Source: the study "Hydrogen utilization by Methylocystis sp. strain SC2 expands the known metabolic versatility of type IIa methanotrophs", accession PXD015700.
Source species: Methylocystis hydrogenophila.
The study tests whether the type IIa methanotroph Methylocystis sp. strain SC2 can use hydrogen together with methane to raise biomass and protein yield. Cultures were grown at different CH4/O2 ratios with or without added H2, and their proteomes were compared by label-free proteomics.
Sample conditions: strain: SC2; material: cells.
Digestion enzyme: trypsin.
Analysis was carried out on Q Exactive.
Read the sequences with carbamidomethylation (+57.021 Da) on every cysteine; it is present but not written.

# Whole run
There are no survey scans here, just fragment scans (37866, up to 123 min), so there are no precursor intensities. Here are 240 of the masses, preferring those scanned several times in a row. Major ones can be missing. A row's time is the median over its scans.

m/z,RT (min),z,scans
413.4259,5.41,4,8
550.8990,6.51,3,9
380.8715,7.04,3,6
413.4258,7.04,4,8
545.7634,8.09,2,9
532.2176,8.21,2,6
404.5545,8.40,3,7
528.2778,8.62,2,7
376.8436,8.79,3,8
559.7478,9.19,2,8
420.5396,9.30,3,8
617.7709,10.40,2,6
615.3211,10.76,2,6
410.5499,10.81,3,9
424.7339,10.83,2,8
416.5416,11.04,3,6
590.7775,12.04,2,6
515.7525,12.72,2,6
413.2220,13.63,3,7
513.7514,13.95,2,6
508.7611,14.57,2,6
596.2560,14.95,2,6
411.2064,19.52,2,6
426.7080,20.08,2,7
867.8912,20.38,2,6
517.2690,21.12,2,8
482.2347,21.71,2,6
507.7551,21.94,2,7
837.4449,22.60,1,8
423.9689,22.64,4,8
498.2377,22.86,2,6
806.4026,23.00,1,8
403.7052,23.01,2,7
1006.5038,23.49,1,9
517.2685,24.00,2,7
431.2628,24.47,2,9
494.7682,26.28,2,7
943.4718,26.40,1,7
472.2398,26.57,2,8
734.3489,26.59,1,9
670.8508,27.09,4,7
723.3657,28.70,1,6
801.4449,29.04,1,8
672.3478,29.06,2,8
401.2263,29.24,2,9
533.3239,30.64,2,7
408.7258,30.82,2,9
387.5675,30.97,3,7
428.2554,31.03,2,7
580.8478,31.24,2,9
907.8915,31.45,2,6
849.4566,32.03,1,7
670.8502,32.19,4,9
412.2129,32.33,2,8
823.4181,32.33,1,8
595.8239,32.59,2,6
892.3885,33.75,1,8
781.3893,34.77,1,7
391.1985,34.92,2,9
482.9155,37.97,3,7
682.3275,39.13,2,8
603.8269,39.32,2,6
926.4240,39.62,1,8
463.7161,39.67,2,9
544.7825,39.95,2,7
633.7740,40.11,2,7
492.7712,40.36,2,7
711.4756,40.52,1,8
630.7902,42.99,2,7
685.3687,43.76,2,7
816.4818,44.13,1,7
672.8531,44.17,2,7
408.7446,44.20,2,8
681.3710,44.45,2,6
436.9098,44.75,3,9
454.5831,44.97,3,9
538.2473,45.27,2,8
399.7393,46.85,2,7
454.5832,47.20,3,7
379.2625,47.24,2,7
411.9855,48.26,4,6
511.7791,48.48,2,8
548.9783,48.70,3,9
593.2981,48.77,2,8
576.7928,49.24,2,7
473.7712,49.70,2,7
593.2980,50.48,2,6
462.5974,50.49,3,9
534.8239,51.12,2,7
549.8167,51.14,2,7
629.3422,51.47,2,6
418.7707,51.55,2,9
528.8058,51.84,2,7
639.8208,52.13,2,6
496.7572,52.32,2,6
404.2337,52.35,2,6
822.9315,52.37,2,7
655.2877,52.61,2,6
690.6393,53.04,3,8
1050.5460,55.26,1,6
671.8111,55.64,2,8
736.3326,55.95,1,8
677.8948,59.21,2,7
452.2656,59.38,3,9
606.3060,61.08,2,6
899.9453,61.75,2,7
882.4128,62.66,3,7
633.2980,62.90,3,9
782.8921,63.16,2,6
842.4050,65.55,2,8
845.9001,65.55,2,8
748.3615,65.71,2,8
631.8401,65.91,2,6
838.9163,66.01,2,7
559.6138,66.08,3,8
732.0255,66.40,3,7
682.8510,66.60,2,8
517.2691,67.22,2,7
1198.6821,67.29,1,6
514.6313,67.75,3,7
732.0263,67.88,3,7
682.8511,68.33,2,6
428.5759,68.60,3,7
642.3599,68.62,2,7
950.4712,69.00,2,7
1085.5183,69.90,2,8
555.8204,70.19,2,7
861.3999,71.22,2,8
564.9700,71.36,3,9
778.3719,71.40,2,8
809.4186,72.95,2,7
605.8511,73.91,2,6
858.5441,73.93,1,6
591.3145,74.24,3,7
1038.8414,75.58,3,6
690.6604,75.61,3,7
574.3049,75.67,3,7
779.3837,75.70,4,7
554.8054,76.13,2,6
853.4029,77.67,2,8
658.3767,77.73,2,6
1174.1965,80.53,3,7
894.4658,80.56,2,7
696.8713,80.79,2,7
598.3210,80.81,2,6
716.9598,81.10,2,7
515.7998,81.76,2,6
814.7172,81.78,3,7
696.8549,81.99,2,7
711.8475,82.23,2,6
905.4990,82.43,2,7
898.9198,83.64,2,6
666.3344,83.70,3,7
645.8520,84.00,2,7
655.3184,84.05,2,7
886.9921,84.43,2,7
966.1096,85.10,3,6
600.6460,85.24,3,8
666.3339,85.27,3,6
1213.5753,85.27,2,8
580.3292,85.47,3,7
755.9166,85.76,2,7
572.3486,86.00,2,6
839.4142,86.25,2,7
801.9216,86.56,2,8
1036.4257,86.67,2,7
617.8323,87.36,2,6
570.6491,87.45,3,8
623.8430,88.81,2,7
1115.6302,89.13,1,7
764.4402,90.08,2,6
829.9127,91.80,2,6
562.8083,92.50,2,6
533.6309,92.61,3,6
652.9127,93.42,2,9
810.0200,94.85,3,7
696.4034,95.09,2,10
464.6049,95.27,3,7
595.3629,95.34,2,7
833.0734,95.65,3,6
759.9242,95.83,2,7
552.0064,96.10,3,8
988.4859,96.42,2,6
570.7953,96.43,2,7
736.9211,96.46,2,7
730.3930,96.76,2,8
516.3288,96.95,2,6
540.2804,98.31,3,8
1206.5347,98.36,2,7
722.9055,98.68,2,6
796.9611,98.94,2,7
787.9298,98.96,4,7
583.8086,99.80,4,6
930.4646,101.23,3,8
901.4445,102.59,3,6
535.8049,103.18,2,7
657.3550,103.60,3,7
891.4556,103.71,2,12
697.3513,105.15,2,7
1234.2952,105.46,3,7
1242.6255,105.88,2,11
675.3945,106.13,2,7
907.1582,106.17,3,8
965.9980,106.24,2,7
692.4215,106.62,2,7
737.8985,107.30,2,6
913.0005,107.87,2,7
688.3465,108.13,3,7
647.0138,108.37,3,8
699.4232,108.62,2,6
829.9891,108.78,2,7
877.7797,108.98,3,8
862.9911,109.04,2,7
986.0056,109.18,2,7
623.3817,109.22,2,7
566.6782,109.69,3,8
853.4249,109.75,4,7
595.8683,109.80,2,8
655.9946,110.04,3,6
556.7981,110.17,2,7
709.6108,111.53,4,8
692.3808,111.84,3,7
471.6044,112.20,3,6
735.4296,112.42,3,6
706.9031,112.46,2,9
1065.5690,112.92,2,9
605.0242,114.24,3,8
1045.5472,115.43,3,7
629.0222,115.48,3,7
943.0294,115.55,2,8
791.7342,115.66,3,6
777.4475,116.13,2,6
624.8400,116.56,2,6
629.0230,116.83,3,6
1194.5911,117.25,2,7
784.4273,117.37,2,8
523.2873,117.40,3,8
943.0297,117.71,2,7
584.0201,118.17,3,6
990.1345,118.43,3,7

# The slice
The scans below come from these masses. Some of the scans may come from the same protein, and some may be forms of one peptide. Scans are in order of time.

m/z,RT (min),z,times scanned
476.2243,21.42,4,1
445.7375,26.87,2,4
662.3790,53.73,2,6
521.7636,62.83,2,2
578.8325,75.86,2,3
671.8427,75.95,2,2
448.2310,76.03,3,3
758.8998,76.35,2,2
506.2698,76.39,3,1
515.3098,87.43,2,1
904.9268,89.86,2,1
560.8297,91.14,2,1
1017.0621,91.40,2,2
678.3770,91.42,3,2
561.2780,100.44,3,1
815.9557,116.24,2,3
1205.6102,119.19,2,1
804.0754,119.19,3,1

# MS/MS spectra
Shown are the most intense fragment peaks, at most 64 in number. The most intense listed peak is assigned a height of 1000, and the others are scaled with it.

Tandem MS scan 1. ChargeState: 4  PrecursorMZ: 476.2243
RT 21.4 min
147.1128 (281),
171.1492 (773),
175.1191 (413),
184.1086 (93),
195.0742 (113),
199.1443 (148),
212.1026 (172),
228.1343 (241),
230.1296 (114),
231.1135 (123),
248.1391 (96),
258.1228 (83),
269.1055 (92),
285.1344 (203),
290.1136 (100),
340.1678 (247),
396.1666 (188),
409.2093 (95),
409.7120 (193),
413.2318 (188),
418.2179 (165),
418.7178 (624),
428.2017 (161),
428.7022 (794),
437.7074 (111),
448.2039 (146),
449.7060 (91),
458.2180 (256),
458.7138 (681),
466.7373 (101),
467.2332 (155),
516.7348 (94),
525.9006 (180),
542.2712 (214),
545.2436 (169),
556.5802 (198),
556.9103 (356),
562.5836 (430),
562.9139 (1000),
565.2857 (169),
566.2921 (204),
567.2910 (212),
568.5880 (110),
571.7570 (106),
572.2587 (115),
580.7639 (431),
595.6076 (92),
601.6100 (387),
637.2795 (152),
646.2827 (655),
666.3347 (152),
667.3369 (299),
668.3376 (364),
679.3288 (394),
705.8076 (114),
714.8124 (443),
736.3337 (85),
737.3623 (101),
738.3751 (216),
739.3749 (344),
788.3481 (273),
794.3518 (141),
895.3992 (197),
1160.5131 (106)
Marked peaks:
171.1492	a2
175.1191	y1
199.1443	b2
340.1678	y5²⁺
448.2039	y7²⁺
516.7348	y8²⁺
525.9006	y13³⁺
542.2712	y4
545.2436	y9²⁺
568.5880	y14³⁺
571.7570	y10-H2O²⁺
572.2587	y10-H2O²⁺+i
580.7639	y10²⁺
601.6100	y15³⁺
637.2795	y11-H2O²⁺
646.2827	y11²⁺
679.3288	y5
705.8076	y12-H2O²⁺
714.8124	y12²⁺
736.3337	b13-H2O²⁺
788.3481	y13²⁺
794.3518	y6
895.3992	y7
1160.5131	y10
Candidate peptides:
1. VVQFHMAGHTDHETHR, near certain, 99%

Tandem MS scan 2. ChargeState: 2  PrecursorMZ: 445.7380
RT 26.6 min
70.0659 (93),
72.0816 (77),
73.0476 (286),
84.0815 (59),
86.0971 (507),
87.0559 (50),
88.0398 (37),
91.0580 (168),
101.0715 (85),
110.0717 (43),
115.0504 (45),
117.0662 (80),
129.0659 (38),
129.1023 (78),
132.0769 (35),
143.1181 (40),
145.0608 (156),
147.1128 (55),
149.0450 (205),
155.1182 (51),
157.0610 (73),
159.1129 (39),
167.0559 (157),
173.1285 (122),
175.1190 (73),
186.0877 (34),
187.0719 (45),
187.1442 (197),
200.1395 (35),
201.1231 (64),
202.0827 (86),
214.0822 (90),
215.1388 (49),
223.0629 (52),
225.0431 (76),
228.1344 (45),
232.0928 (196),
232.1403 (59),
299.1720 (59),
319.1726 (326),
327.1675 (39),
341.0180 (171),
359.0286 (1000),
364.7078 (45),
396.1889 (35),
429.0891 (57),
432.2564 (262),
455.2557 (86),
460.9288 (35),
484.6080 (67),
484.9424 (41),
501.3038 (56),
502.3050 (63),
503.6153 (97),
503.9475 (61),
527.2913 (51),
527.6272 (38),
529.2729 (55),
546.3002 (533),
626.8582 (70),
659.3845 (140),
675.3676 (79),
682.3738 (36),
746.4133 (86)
Marked peaks:
86.0971	immonium L/I
87.0559	immonium N
117.0662	a2
145.0608	b2
175.1190	y1
214.0822	b3-H2O
232.0928	b3
232.1403	y2
319.1726	y3
327.1675	b4-H2O
364.7078	y7-H2O²⁺
432.2564	y4
529.2729	y5-NH3
546.3002	y5
659.3845	y6
746.4133	y7
Candidate peptides:
1. SGSLNISGR, near certain, 99%

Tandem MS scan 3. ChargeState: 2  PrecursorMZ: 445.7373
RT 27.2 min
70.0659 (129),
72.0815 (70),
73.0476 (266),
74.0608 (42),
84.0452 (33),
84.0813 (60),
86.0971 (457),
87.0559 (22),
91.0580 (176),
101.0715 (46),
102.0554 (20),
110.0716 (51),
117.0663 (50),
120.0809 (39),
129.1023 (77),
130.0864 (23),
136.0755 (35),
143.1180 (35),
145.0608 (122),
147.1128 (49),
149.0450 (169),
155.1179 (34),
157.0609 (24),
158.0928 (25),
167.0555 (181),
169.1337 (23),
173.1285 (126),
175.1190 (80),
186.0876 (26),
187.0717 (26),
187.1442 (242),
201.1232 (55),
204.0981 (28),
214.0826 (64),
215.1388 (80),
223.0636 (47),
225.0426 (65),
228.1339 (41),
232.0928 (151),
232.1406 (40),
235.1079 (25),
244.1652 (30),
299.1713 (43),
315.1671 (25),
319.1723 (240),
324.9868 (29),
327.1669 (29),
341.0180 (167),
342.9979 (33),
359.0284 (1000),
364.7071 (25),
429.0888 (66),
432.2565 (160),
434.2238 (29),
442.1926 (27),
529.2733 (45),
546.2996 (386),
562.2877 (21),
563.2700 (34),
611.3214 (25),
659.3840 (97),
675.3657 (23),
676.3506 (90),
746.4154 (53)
The same precursor as scan 2. Recurring here: that scan's b3, y1, y2, y3, y4, y5, y6 and y7.
Marked peaks:
86.0971	immonium L/I
87.0559	immonium N
117.0663	a2
145.0608	b2
158.0928	y1-NH3
175.1190	y1
204.0981	a3
214.0826	b3-H2O
232.0928	b3
232.1406	y2
315.1671	internal SLN
319.1723	y3
327.1669	b4-H2O
364.7071	y7-H2O²⁺
432.2565	y4
442.1926	b5-NH3
529.2733	y5-NH3
546.2996	y5
659.3840	y6
746.4154	y7
Candidate peptides:
1. SGSLNISGR, near certain, 99%

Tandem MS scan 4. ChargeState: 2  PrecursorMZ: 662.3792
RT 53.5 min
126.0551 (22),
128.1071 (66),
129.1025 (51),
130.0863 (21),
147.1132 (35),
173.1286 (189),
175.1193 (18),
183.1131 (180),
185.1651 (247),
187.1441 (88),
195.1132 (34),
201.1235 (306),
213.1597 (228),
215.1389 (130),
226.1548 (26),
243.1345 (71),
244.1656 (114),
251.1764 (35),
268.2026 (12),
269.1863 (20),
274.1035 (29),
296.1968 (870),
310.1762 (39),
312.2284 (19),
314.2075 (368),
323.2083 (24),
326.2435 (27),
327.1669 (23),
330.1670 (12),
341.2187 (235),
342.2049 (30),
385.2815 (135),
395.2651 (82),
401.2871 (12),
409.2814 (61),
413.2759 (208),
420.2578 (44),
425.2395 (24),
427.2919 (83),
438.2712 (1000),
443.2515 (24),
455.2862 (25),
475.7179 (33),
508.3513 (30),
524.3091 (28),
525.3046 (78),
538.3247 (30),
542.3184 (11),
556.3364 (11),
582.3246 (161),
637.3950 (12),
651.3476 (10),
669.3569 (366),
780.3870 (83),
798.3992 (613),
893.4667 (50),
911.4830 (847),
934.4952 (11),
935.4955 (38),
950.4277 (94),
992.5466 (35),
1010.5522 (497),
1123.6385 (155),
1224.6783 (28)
Marked peaks:
129.1025	y1-H2O
130.0863	y1-NH3
147.1132	y1
173.1286	a2
183.1131	b2-H2O
185.1651	internal IV-CO
187.1441	internal TI-CO
195.1132	internal PP
201.1235	b2
213.1597	internal IV
215.1389	internal TI
226.1548	y2-H2O
243.1345	internal LE
244.1656	y2
274.1035	internal ESG
296.1968	b3-H2O
314.2075	b3
323.2083	y3-H2O
326.2435	internal IVL
330.1670	internal LES
341.2187	y3
342.2049	internal VLE
385.2815	a4
395.2651	b4-H2O
413.2759	b4
420.2578	y4-H2O
427.2919	internal TIVL
438.2712	y4
455.2862	internal IVLE
508.3513	b5-H2O
525.3046	y5
582.3246	y6
637.3950	b6-H2O
651.3476	y7-H2O
669.3569	y7
780.3870	y8-H2O
798.3992	y8
893.4667	y9-H2O
911.4830	y9
992.5466	y10-H2O
1010.5522	y10
1123.6385	y11
1224.6783	y12
Candidate peptides:
1. VTIVLESGSPPPK, near certain, 99%

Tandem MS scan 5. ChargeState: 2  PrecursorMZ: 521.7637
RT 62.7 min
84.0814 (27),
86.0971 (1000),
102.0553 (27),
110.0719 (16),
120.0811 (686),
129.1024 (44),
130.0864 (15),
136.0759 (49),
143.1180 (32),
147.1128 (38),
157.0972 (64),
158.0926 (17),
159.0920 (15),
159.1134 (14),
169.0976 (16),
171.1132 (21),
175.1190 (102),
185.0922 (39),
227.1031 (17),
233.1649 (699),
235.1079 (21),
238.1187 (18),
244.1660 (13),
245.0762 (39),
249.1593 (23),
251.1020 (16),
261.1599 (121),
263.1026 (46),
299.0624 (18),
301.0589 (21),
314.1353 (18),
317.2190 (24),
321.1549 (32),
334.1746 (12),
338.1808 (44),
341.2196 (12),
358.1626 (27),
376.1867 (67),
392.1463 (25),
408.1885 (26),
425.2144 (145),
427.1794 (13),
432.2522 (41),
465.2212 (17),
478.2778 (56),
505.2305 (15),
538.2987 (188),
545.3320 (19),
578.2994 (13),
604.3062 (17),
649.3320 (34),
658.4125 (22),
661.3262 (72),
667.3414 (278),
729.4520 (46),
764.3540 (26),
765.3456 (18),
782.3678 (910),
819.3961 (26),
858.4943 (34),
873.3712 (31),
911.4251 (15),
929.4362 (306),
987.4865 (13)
Marked peaks:
86.0971	immonium L/I
102.0553	immonium E
120.0811	immonium F
136.0759	immonium Y
158.0926	y1-NH3
175.1190	y1
233.1649	a2
235.1079	internal FD-CO
245.0762	internal DE
251.1020	internal SY
261.1599	b2
263.1026	internal FD
321.1549	y2-NH3
334.1746	y5²⁺
338.1808	y2
358.1626	internal DEL
376.1867	b3
392.1463	internal FDE
408.1885	y3-NH3
425.2144	y3
465.2212	y7²⁺
505.2305	b4
538.2987	y4
649.3320	y5-H2O
667.3414	y5
764.3540	y6-H2O
765.3456	y6-NH3
782.3678	y6
911.4251	y7-H2O
929.4362	y7
Candidate peptides:
1. LFDELSYR, near certain, 99%

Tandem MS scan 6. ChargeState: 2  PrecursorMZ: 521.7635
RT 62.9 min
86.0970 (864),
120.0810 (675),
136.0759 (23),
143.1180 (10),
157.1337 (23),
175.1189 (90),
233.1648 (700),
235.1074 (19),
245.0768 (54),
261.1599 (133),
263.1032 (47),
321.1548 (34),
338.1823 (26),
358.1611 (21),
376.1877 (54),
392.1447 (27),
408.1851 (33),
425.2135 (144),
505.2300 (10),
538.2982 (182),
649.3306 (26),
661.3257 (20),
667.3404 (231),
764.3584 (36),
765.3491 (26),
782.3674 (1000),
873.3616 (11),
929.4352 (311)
The same precursor as scan 5 and at about the same time. Shared peaks include that scan's b4, y1, y2, y3, y4, y5, y6 and y7.
Marked peaks:
86.0970	immonium L/I
120.0810	immonium F
136.0759	immonium Y
175.1189	y1
233.1648	a2
235.1074	internal FD-CO
245.0768	internal DE
261.1599	b2
263.1032	internal FD
321.1548	y2-NH3
338.1823	y2
358.1611	internal DEL
376.1877	b3
392.1447	internal FDE
408.1851	y3-NH3
425.2135	y3
505.2300	b4
538.2982	y4
649.3306	y5-H2O
667.3404	y5
764.3584	y6-H2O
782.3674	y6
929.4352	y7
Candidate peptides:
1. LFDELSYR, near certain, 99%

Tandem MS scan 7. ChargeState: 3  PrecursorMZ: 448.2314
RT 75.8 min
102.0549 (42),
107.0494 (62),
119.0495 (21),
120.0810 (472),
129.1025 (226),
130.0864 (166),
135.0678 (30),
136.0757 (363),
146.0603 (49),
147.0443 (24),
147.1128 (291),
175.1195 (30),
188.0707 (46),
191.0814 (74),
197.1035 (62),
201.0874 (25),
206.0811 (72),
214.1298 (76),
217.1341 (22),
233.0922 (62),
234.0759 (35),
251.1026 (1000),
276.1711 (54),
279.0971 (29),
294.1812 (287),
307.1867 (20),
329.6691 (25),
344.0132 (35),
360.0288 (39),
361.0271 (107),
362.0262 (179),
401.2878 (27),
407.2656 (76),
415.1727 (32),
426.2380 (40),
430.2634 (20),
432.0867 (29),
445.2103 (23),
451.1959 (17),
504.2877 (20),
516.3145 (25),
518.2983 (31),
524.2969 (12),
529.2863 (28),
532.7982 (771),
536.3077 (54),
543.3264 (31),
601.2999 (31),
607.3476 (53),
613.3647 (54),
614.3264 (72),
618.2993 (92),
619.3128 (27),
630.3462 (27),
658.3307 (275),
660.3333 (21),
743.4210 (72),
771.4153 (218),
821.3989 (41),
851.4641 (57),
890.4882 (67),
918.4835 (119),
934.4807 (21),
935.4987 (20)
Marked peaks:
102.0549	immonium E
120.0810	immonium F
129.1025	y1-H2O
130.0864	y1-NH3
136.0757	immonium Y
147.1128	y1
201.0874	internal AE
214.1298	internal GR
251.1026	a2
276.1711	y2-H2O
279.0971	b2
294.1812	y2
407.2656	y3
426.2380	y7²⁺
445.2103	internal PFAE
504.2877	y8²⁺
518.2983	y4-H2O
532.7982	y9²⁺
536.3077	y4
607.3476	y5
614.3264	y10²⁺
851.4641	y7
Candidate peptides:
1. DYGRPFAEIFK, near certain, 99%

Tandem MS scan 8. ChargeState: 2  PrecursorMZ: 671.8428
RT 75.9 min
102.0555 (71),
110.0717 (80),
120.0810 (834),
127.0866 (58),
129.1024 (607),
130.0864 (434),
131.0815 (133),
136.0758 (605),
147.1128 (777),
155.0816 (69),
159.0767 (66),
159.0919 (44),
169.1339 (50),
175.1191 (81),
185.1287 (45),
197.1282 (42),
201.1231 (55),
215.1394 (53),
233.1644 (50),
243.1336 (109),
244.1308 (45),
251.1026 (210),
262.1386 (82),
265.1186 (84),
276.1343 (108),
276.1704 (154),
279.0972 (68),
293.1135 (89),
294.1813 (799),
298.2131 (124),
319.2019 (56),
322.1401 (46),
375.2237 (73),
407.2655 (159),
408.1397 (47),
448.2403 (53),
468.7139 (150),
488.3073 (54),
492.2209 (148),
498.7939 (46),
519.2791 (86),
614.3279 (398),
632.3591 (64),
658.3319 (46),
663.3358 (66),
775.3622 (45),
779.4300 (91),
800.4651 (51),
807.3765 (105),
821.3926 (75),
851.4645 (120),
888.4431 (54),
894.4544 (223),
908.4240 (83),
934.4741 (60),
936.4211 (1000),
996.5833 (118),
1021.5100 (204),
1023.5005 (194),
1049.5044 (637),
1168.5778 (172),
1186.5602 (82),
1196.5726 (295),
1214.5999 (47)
Same neutral mass as scan 7, in a different charge state and at about the same time. Shared peaks include that scan's b2, y1, y2, y3, y7 and y10²⁺.
Marked peaks:
102.0555	immonium E
120.0810	immonium F
129.1024	y1-H2O
130.0864	y1-NH3
136.0758	immonium Y
147.1128	y1
215.1394	internal EI-CO
243.1336	internal EI
251.1026	a2
276.1704	y2-H2O
279.0972	b2
294.1813	y2
407.2655	y3
468.7139	b8²⁺
492.2209	b4
519.2791	y4-NH3
614.3279	y10²⁺
663.3358	precursor-NH3²⁺
807.3765	b7
851.4645	y7
908.4240	a8
936.4211	b8
1021.5100	a9
1049.5044	b9
1168.5778	a10
1196.5726	b10
Candidate peptides:
1. DYGRPFAEIFK, near certain, 99%

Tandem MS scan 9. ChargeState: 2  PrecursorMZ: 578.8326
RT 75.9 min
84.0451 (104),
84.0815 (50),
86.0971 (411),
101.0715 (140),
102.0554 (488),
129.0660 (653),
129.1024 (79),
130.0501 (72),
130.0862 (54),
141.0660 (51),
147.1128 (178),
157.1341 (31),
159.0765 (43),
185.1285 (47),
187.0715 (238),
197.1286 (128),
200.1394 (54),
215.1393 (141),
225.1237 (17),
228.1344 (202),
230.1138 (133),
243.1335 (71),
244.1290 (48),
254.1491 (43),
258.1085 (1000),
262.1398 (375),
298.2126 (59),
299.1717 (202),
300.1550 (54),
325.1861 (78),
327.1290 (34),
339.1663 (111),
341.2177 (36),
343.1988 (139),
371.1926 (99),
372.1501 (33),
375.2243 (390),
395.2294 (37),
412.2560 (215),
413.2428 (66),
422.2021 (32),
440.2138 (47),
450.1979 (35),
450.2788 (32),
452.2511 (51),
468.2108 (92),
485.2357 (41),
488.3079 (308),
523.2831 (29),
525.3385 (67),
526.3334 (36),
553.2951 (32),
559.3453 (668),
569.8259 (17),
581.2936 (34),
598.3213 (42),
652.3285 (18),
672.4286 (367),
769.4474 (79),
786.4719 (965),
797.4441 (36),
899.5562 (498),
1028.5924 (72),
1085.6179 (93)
Marked peaks:
84.0451	immonium E-H2O
84.0815	immonium K-NH3
86.0971	immonium L/I
101.0715	a2
102.0554	immonium E
129.0660	b2
129.1024	y1-H2O
130.0862	y1-NH3
147.1128	y1
157.1341	internal LA-CO
159.0765	internal GE-CO
185.1285	internal LA
187.0715	internal GE
200.1394	internal IN-CO
215.1393	internal EI-CO
225.1237	internal EI-H2O
228.1344	internal IN
230.1138	a3
243.1335	internal EI
244.1290	y2-H2O
258.1085	b3
262.1398	y2
298.2126	internal LAL
299.1717	internal NLA
300.1550	internal GEI
341.2177	internal INL
343.1988	a4
371.1926	b4
375.2243	y3
412.2560	internal INLA
413.2428	internal ALLD
450.2788	y8²⁺
468.2108	b5-NH3
485.2357	b5
488.3079	y4
559.3453	y5
569.8259	precursor-H2O²⁺
581.2936	b6-NH3
598.3213	b6
652.3285	b7-NH3
672.4286	y6
769.4474	y7-NH3
786.4719	y7
899.5562	y8
1028.5924	y9
1085.6179	y10
Candidate peptides:
1. AGEINLALLDK, near certain, 99%

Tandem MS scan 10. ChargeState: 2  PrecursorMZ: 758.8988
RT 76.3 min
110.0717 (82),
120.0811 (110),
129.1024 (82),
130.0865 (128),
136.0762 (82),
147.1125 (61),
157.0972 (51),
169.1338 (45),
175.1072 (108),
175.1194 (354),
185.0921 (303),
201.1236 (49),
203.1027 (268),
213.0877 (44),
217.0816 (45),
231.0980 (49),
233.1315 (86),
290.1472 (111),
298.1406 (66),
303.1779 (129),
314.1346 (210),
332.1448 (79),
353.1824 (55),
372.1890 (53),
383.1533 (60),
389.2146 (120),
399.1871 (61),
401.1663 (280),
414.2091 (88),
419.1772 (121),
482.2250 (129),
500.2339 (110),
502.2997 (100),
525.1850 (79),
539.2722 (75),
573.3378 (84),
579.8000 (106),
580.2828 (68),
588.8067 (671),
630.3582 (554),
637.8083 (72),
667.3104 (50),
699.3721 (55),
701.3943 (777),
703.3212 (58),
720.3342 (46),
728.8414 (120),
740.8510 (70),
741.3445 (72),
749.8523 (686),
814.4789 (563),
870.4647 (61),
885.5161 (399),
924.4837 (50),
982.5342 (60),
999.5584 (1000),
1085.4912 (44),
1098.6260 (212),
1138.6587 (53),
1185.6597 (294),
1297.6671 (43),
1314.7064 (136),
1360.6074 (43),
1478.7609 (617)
Marked peaks:
175.1072	a2
175.1194	y1
185.0921	b2-H2O
203.1027	b2
213.0877	internal TE-H2O
217.0816	internal ES
231.0980	internal TE
290.1472	y2
314.1346	b3-H2O
332.1448	b3
372.1890	y3-NH3
389.2146	y3
401.1663	b4-H2O
419.1772	b4
500.2339	b5-H2O
502.2997	y4
573.3378	y5
630.3582	y6
699.3721	y14-H2O²⁺
701.3943	y7
703.3212	b7
814.4789	y8
885.5161	y9
982.5342	y10-NH3
999.5584	y10
1098.6260	y11
1185.6597	y12
1297.6671	y13-NH3
1314.7064	y13
Candidate peptides:
1. TTESVNALAGALVDR, near certain, 99%

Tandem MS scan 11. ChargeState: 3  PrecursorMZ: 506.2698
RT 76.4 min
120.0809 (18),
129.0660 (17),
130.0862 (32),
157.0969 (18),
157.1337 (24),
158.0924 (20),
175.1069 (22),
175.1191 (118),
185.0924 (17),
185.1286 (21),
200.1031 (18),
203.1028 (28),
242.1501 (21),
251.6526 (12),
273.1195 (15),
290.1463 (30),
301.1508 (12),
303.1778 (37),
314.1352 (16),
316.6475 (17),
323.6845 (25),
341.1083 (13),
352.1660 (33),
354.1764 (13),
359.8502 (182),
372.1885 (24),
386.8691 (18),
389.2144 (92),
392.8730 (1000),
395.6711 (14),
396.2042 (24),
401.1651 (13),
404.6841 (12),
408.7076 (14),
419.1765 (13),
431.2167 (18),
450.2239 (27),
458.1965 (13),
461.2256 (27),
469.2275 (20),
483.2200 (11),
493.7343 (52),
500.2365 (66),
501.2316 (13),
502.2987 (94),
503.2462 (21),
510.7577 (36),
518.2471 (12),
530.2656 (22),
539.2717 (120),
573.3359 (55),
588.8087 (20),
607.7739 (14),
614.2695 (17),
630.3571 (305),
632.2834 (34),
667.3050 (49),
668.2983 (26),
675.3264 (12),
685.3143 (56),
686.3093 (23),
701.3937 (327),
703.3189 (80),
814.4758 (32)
Same neutral mass as scan 10, at another charge and at about the same time. Recurring here: that scan's y1, y2, y3, y4, y5, y6, y7 and y8.
Marked peaks:
129.0660	internal AG
157.1337	internal AL-CO
158.0924	y1-NH3
175.1069	a2
175.1191	y1
185.0924	b2-H2O
185.1286	internal AL
200.1031	internal AGA
203.1028	b2
242.1501	internal LAG
251.6526	y4²⁺
273.1195	y2-NH3
290.1463	y2
301.1508	internal SVN
314.1352	b3-H2O
372.1885	y3-NH3
389.2144	y3
401.1651	b4-H2O
419.1765	b4
500.2365	b5-H2O
502.2987	y4
518.2471	b5
573.3359	y5
630.3571	y6
632.2834	b6
675.3264	a7
685.3143	b7-H2O
701.3937	y7
703.3189	b7
814.4758	y8
Candidate peptides:
1. TTESVNALAGALVDR, near certain, 99%

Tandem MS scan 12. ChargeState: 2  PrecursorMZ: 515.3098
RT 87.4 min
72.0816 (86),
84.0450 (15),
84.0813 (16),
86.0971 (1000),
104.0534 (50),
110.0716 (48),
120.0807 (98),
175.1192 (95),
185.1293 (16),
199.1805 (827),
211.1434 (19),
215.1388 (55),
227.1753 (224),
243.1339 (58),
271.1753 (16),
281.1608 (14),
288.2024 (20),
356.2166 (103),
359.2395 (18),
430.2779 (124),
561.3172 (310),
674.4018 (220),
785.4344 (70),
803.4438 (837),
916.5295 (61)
Marked peaks:
84.0450	immonium E-H2O
86.0971	immonium L/I
104.0534	immonium M
175.1192	y1
185.1293	internal AL
199.1805	a2
215.1388	internal IE-CO
227.1753	b2
243.1339	internal IE
271.1753	y2-NH3
281.1608	y5²⁺
288.2024	y2
356.2166	b3
359.2395	y3
430.2779	y4
561.3172	y5
674.4018	y6
785.4344	y7-H2O
803.4438	y7
916.5295	y8
Candidate peptides:
1. LIEIMAALR, near certain, 99%

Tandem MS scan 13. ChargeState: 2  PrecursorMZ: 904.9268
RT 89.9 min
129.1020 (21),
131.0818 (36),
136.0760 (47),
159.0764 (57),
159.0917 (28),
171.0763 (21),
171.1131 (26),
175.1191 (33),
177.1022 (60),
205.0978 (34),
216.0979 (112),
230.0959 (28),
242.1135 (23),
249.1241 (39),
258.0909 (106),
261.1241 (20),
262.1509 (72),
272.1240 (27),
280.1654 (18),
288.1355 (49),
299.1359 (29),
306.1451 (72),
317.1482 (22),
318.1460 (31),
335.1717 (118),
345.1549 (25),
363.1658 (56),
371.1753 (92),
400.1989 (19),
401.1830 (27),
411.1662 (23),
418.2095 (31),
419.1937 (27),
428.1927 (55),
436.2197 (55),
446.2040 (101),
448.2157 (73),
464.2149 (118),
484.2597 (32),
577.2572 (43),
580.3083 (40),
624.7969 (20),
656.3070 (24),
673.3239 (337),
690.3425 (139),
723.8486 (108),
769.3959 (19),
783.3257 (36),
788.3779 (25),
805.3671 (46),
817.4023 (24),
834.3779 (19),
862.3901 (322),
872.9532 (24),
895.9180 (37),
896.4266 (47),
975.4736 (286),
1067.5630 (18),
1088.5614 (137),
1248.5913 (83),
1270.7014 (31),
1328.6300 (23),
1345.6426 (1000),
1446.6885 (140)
Marked peaks: none
Candidate peptides: unknown

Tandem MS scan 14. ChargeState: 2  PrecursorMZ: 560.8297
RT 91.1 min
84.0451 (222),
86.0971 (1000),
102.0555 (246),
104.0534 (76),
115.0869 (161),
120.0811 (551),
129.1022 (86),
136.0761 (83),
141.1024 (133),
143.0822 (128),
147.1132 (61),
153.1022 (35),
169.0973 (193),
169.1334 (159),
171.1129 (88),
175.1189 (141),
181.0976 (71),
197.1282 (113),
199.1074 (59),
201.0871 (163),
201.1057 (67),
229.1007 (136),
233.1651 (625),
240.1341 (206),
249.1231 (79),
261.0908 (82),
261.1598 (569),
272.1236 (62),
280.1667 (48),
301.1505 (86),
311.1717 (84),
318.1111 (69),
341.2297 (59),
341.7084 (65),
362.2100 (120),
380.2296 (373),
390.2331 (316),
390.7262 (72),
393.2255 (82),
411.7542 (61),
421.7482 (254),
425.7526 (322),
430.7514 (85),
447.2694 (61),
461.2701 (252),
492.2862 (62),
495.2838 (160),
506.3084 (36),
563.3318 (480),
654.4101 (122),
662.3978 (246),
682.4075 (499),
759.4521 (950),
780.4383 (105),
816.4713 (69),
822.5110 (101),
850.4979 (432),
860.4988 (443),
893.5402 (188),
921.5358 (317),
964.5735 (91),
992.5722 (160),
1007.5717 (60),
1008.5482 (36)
Marked peaks:
86.0971	immonium L/I
120.0811	immonium F
169.1334	internal PV-CO
171.1129	internal GL
175.1189	y1
181.0976	internal TP-H2O
197.1282	internal PV
199.1074	internal TP
233.1651	a2
249.1231	internal FT
261.1598	b2
362.2100	b3
380.2296	y7²⁺
393.2255	y3
421.7482	y8-H2O²⁺
430.7514	y8²⁺
495.2838	y9-H2O²⁺
506.3084	y4
563.3318	y5
662.3978	y6
759.4521	y7
860.4988	y8
1007.5717	y9
Candidate peptides:
1. LFTPVGLAFR, near certain, 99%

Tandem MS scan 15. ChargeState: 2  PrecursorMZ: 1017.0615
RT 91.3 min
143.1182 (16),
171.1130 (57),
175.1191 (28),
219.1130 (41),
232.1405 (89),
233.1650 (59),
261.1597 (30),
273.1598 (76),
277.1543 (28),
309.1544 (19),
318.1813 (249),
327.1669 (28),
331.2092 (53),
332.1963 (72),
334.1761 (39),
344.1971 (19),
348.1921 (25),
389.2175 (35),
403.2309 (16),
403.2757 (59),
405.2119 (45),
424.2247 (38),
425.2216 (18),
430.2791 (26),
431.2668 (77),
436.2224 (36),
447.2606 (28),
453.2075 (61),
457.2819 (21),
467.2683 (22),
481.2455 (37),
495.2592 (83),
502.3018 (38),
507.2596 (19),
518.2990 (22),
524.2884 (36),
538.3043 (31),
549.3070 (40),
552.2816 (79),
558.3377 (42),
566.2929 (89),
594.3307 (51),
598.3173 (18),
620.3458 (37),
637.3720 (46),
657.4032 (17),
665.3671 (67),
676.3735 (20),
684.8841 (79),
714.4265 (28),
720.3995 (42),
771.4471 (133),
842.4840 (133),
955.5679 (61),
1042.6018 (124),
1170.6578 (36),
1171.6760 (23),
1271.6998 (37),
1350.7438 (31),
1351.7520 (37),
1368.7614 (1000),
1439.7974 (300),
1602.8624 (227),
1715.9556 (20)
Marked peaks:
143.1182	a2
171.1130	b2
175.1191	y1
219.1130	internal AF
232.1405	y2
233.1650	internal FI-CO
261.1597	internal FI
277.1543	internal IY
309.1544	internal PTQ-H2O
318.1813	b3
327.1669	internal PTQ
331.2092	y3
332.1963	internal AFI
348.1921	internal IYA
424.2247	internal FIY
430.2791	y4
431.2668	b4
495.2592	internal AFIY
558.3377	y5
594.3307	b5
598.3173	internal PTQSLA
637.3720	a6
657.4032	y6
665.3671	b6
676.3735	y14-NH3²⁺
684.8841	y14²⁺
714.4265	y7
720.3995	y15²⁺
771.4471	y8
842.4840	y9
955.5679	y10
1042.6018	y11
1170.6578	y12
1271.6998	y13
1350.7438	y14-H2O
1351.7520	y14-H2O+i
1368.7614	y14
1439.7974	y15
1602.8624	y16
1715.9556	y17
Candidate peptides:
1. VAFIYAPTQSLAGGVQVVGR, near certain, 99%

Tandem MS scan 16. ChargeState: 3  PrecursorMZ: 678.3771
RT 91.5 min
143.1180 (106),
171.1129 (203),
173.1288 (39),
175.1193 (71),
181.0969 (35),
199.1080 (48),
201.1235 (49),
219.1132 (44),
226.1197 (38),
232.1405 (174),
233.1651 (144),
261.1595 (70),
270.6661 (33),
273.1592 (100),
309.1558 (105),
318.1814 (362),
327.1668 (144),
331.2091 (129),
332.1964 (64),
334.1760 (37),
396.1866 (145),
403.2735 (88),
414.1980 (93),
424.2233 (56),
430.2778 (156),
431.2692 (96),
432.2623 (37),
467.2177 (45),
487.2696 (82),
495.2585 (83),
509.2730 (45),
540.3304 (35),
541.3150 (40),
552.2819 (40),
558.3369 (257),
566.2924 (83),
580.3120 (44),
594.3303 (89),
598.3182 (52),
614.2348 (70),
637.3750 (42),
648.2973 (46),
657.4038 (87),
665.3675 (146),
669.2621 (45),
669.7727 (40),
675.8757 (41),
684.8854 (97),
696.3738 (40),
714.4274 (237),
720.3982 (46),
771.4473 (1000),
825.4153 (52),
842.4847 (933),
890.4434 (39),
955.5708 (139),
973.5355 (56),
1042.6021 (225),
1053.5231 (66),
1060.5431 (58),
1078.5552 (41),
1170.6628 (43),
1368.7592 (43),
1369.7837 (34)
The same neutral mass as scan 15, in a different charge state and at about the same time. Recurring here: that scan's y8, y9, y10, y11, y12, y14, y14²⁺ and y15²⁺.
Marked peaks:
143.1180	a2
171.1129	b2
173.1288	internal SL-CO
175.1193	y1
181.0969	internal PT-H2O
199.1080	internal PT
201.1235	internal SL
219.1132	internal AF
232.1405	y2
233.1651	internal FI-CO
261.1595	internal FI
309.1558	internal PTQ-H2O
318.1814	b3
327.1668	internal PTQ
331.2091	y3
332.1964	internal AFI
403.2735	a4
414.1980	internal PTQS
424.2233	internal FIY
430.2778	y4
431.2692	b4
495.2585	internal AFIY
541.3150	y5-NH3
558.3369	y5
594.3303	b5
598.3182	internal PTQSLA
637.3750	a6
657.4038	y6
665.3675	b6
675.8757	y14-H2O²⁺
684.8854	y14²⁺
714.4274	y7
720.3982	y15²⁺
771.4473	y8
842.4847	y9
955.5708	y10
1042.6021	y11
1060.5431	b10-H2O
1078.5552	b10
1170.6628	y12
1368.7592	y14
Candidate peptides:
1. VAFIYAPTQSLAGGVQVVGR, near certain, 99%

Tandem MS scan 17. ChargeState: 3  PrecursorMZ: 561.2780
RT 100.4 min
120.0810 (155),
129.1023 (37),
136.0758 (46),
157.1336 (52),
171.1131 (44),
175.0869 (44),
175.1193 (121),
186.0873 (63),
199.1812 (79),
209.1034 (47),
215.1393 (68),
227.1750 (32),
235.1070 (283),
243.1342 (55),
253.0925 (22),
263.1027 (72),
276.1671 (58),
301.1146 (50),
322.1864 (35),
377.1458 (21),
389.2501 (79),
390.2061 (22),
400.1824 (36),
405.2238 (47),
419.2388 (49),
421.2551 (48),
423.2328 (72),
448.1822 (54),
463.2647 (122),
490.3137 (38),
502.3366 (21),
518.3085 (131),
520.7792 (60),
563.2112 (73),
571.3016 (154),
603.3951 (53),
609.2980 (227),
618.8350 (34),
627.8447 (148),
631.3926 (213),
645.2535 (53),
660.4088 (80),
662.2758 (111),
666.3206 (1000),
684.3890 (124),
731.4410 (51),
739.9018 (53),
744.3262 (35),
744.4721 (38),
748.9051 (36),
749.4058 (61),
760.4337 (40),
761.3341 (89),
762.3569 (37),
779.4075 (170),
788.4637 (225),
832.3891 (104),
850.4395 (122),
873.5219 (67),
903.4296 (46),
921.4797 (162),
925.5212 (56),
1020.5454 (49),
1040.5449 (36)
Marked peaks: none
Candidate peptides: no confident match
Seems to contain ions of: LPHAVLIELLTDHGAGTLITR, 4+, precursor 560.82. Ions: y1 175.1193, y2 276.1671, y3 389.2501, b4 419.2388, y4 502.3366, b5 518.3085, b6 631.3926, y6 660.4088, y7 731.4410, b7 744.4721, y8 788.4637, b8 873.5219, y9 925.5212, y10 1040.5449

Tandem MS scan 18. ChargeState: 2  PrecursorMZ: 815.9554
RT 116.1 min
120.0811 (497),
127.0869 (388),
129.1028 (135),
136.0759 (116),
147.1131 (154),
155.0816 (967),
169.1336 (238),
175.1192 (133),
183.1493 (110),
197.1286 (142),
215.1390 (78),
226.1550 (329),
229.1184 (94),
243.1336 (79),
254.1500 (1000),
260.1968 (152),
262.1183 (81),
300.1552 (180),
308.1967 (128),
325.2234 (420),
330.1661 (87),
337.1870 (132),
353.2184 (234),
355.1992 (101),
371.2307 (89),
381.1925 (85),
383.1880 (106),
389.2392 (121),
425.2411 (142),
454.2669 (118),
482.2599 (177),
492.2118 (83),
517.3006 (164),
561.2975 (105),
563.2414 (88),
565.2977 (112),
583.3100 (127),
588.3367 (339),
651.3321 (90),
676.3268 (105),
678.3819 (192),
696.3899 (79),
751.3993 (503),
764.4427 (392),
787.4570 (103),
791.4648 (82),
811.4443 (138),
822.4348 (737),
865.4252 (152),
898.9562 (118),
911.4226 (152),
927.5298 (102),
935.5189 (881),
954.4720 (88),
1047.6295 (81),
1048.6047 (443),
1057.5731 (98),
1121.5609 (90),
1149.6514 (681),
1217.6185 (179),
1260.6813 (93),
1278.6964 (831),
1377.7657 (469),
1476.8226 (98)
Marked peaks: none
Candidate peptides: unknown

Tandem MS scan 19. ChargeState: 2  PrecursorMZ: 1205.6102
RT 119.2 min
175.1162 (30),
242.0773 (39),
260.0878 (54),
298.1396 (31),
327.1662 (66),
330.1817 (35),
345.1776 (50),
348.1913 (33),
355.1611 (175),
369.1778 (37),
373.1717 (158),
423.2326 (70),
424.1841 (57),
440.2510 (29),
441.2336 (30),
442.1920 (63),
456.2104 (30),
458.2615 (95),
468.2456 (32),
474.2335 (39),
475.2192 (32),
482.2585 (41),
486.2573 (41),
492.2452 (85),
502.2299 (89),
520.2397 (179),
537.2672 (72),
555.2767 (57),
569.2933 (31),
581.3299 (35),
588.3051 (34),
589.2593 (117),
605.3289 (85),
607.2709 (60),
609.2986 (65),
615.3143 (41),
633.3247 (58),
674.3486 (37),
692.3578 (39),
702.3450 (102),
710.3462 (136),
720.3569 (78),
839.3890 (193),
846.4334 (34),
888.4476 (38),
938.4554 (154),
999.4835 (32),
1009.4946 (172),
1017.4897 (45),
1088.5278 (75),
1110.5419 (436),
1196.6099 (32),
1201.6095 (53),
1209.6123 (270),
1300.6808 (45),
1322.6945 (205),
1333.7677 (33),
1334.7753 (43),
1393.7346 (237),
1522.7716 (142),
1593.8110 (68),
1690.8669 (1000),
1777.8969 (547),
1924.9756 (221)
Marked peaks:
175.1162	y1
242.0773	internal DGS-H2O
260.0878	internal DGS
298.1396	internal PAE
330.1817	internal SLF-H2O
345.1776	a4
348.1913	internal SLF
355.1611	b4-H2O
369.1778	internal PAEA
373.1717	b4
423.2326	y3
458.2615	a5
468.2456	b5-H2O
482.2585	internal PAEAL
486.2573	b5
581.3299	internal PAEALV
605.3289	a6
609.2986	y5
615.3143	b6-H2O
633.3247	b6
692.3578	a7
702.3450	b7-H2O
710.3462	y6
720.3569	b7
839.3890	y7
888.4476	b9
938.4554	y8
999.4835	b10-H2O
1009.4946	y9
1017.4897	b10
1088.5278	b11
1110.5419	y10
1196.6099	precursor-H2O²⁺
1201.6095	b12
1209.6123	y11
1300.6808	b13
1322.6945	y12
1393.7346	y13
1522.7716	y14
1593.8110	y15
1690.8669	y16
1777.8969	y17
1924.9756	y18
Candidate peptides:
1. IDGSLFSPAEALVTAVETGETFR, near certain, 99%

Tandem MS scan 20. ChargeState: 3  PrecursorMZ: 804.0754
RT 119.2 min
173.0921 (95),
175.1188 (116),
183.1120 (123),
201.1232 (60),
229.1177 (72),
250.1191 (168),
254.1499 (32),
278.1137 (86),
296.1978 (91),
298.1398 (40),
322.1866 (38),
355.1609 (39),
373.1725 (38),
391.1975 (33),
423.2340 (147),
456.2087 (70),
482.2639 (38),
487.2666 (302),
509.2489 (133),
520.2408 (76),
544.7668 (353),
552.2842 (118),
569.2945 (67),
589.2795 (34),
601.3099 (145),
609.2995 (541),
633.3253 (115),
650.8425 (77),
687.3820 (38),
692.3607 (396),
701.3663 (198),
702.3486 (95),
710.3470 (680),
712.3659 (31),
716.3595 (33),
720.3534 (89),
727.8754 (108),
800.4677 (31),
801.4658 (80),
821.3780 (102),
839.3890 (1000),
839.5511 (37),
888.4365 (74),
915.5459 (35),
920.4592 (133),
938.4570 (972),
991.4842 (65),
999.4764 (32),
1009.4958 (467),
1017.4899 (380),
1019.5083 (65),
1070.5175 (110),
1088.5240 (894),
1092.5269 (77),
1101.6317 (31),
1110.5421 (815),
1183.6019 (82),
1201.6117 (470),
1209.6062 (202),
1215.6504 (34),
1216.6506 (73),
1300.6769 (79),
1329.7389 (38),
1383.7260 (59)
Same neutral mass as scan 19, in a different charge state and at about the same time. Recurring here: that scan's y3, y5, y6, y7, y8, y9, y10 and y11.
Marked peaks:
173.0921	internal TA
175.1188	y1
201.1232	a2
229.1177	b2
298.1398	internal PAE
322.1866	y2
355.1609	b4-H2O
373.1725	b4
423.2340	y3
482.2639	internal PAEAL
552.2842	y4
609.2995	y5
633.3253	b6
692.3607	a7
702.3486	b7-H2O
710.3470	y6
720.3534	b7
821.3780	y7-H2O
839.3890	y7
888.4365	b9
938.4570	y8
991.4842	y9-H2O
999.4764	b10-H2O
1009.4958	y9
1017.4899	b10
1070.5175	b11-H2O
1088.5240	b11
1092.5269	y10-H2O
1110.5421	y10
1183.6019	b12-H2O
1201.6117	b12
1209.6062	y11
1300.6769	b13
1383.7260	b14-H2O
Candidate peptides:
1. IDGSLFSPAEALVTAVETGETFR, near certain, 98%

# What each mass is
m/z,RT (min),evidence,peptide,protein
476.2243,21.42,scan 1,VVQFHMAGHTDHETHR,UPF0276 protein EHO51_09560 (A0A3G8M835)
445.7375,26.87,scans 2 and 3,SGSLNISGR,mch
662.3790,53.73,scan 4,VTIVLESGSPPPK,mch
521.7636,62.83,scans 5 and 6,LFDELSYR,a variant or close relative of mch
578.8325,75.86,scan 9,AGEINLALLDK,mch
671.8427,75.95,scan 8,DYGRPFAEIFK,mch
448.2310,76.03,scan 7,DYGRPFAEIFK,mch
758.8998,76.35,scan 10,TTESVNALAGALVDR,mch
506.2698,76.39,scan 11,TTESVNALAGALVDR,mch
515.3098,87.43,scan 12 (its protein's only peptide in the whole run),LIEIMAALR,mazG (rests on one peptide)
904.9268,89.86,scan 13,no label,-
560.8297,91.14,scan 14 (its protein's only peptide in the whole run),LFTPVGLAFR,Glutathione S-transferase (A0A3G8M467) (rests on one peptide)
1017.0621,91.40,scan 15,VAFIYAPTQSLAGGVQVVGR,mch
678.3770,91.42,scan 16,VAFIYAPTQSLAGGVQVVGR,mch
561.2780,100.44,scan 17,no label,-
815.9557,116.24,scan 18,no label,-
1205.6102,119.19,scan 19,IDGSLFSPAEALVTAVETGETFR,mch
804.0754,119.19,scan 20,IDGSLFSPAEALVTAVETGETFR,mch

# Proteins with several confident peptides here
- Scans 2, 3, 4, 5, 6, 7, 8, 9, 10, 11, 15, 16, 19 and 20: 8 peptides of Methenyltetrahydromethanopterin cyclohydrolase (mch, A0ABX6EIA6, Methylocystis rosea) or of its close relatives.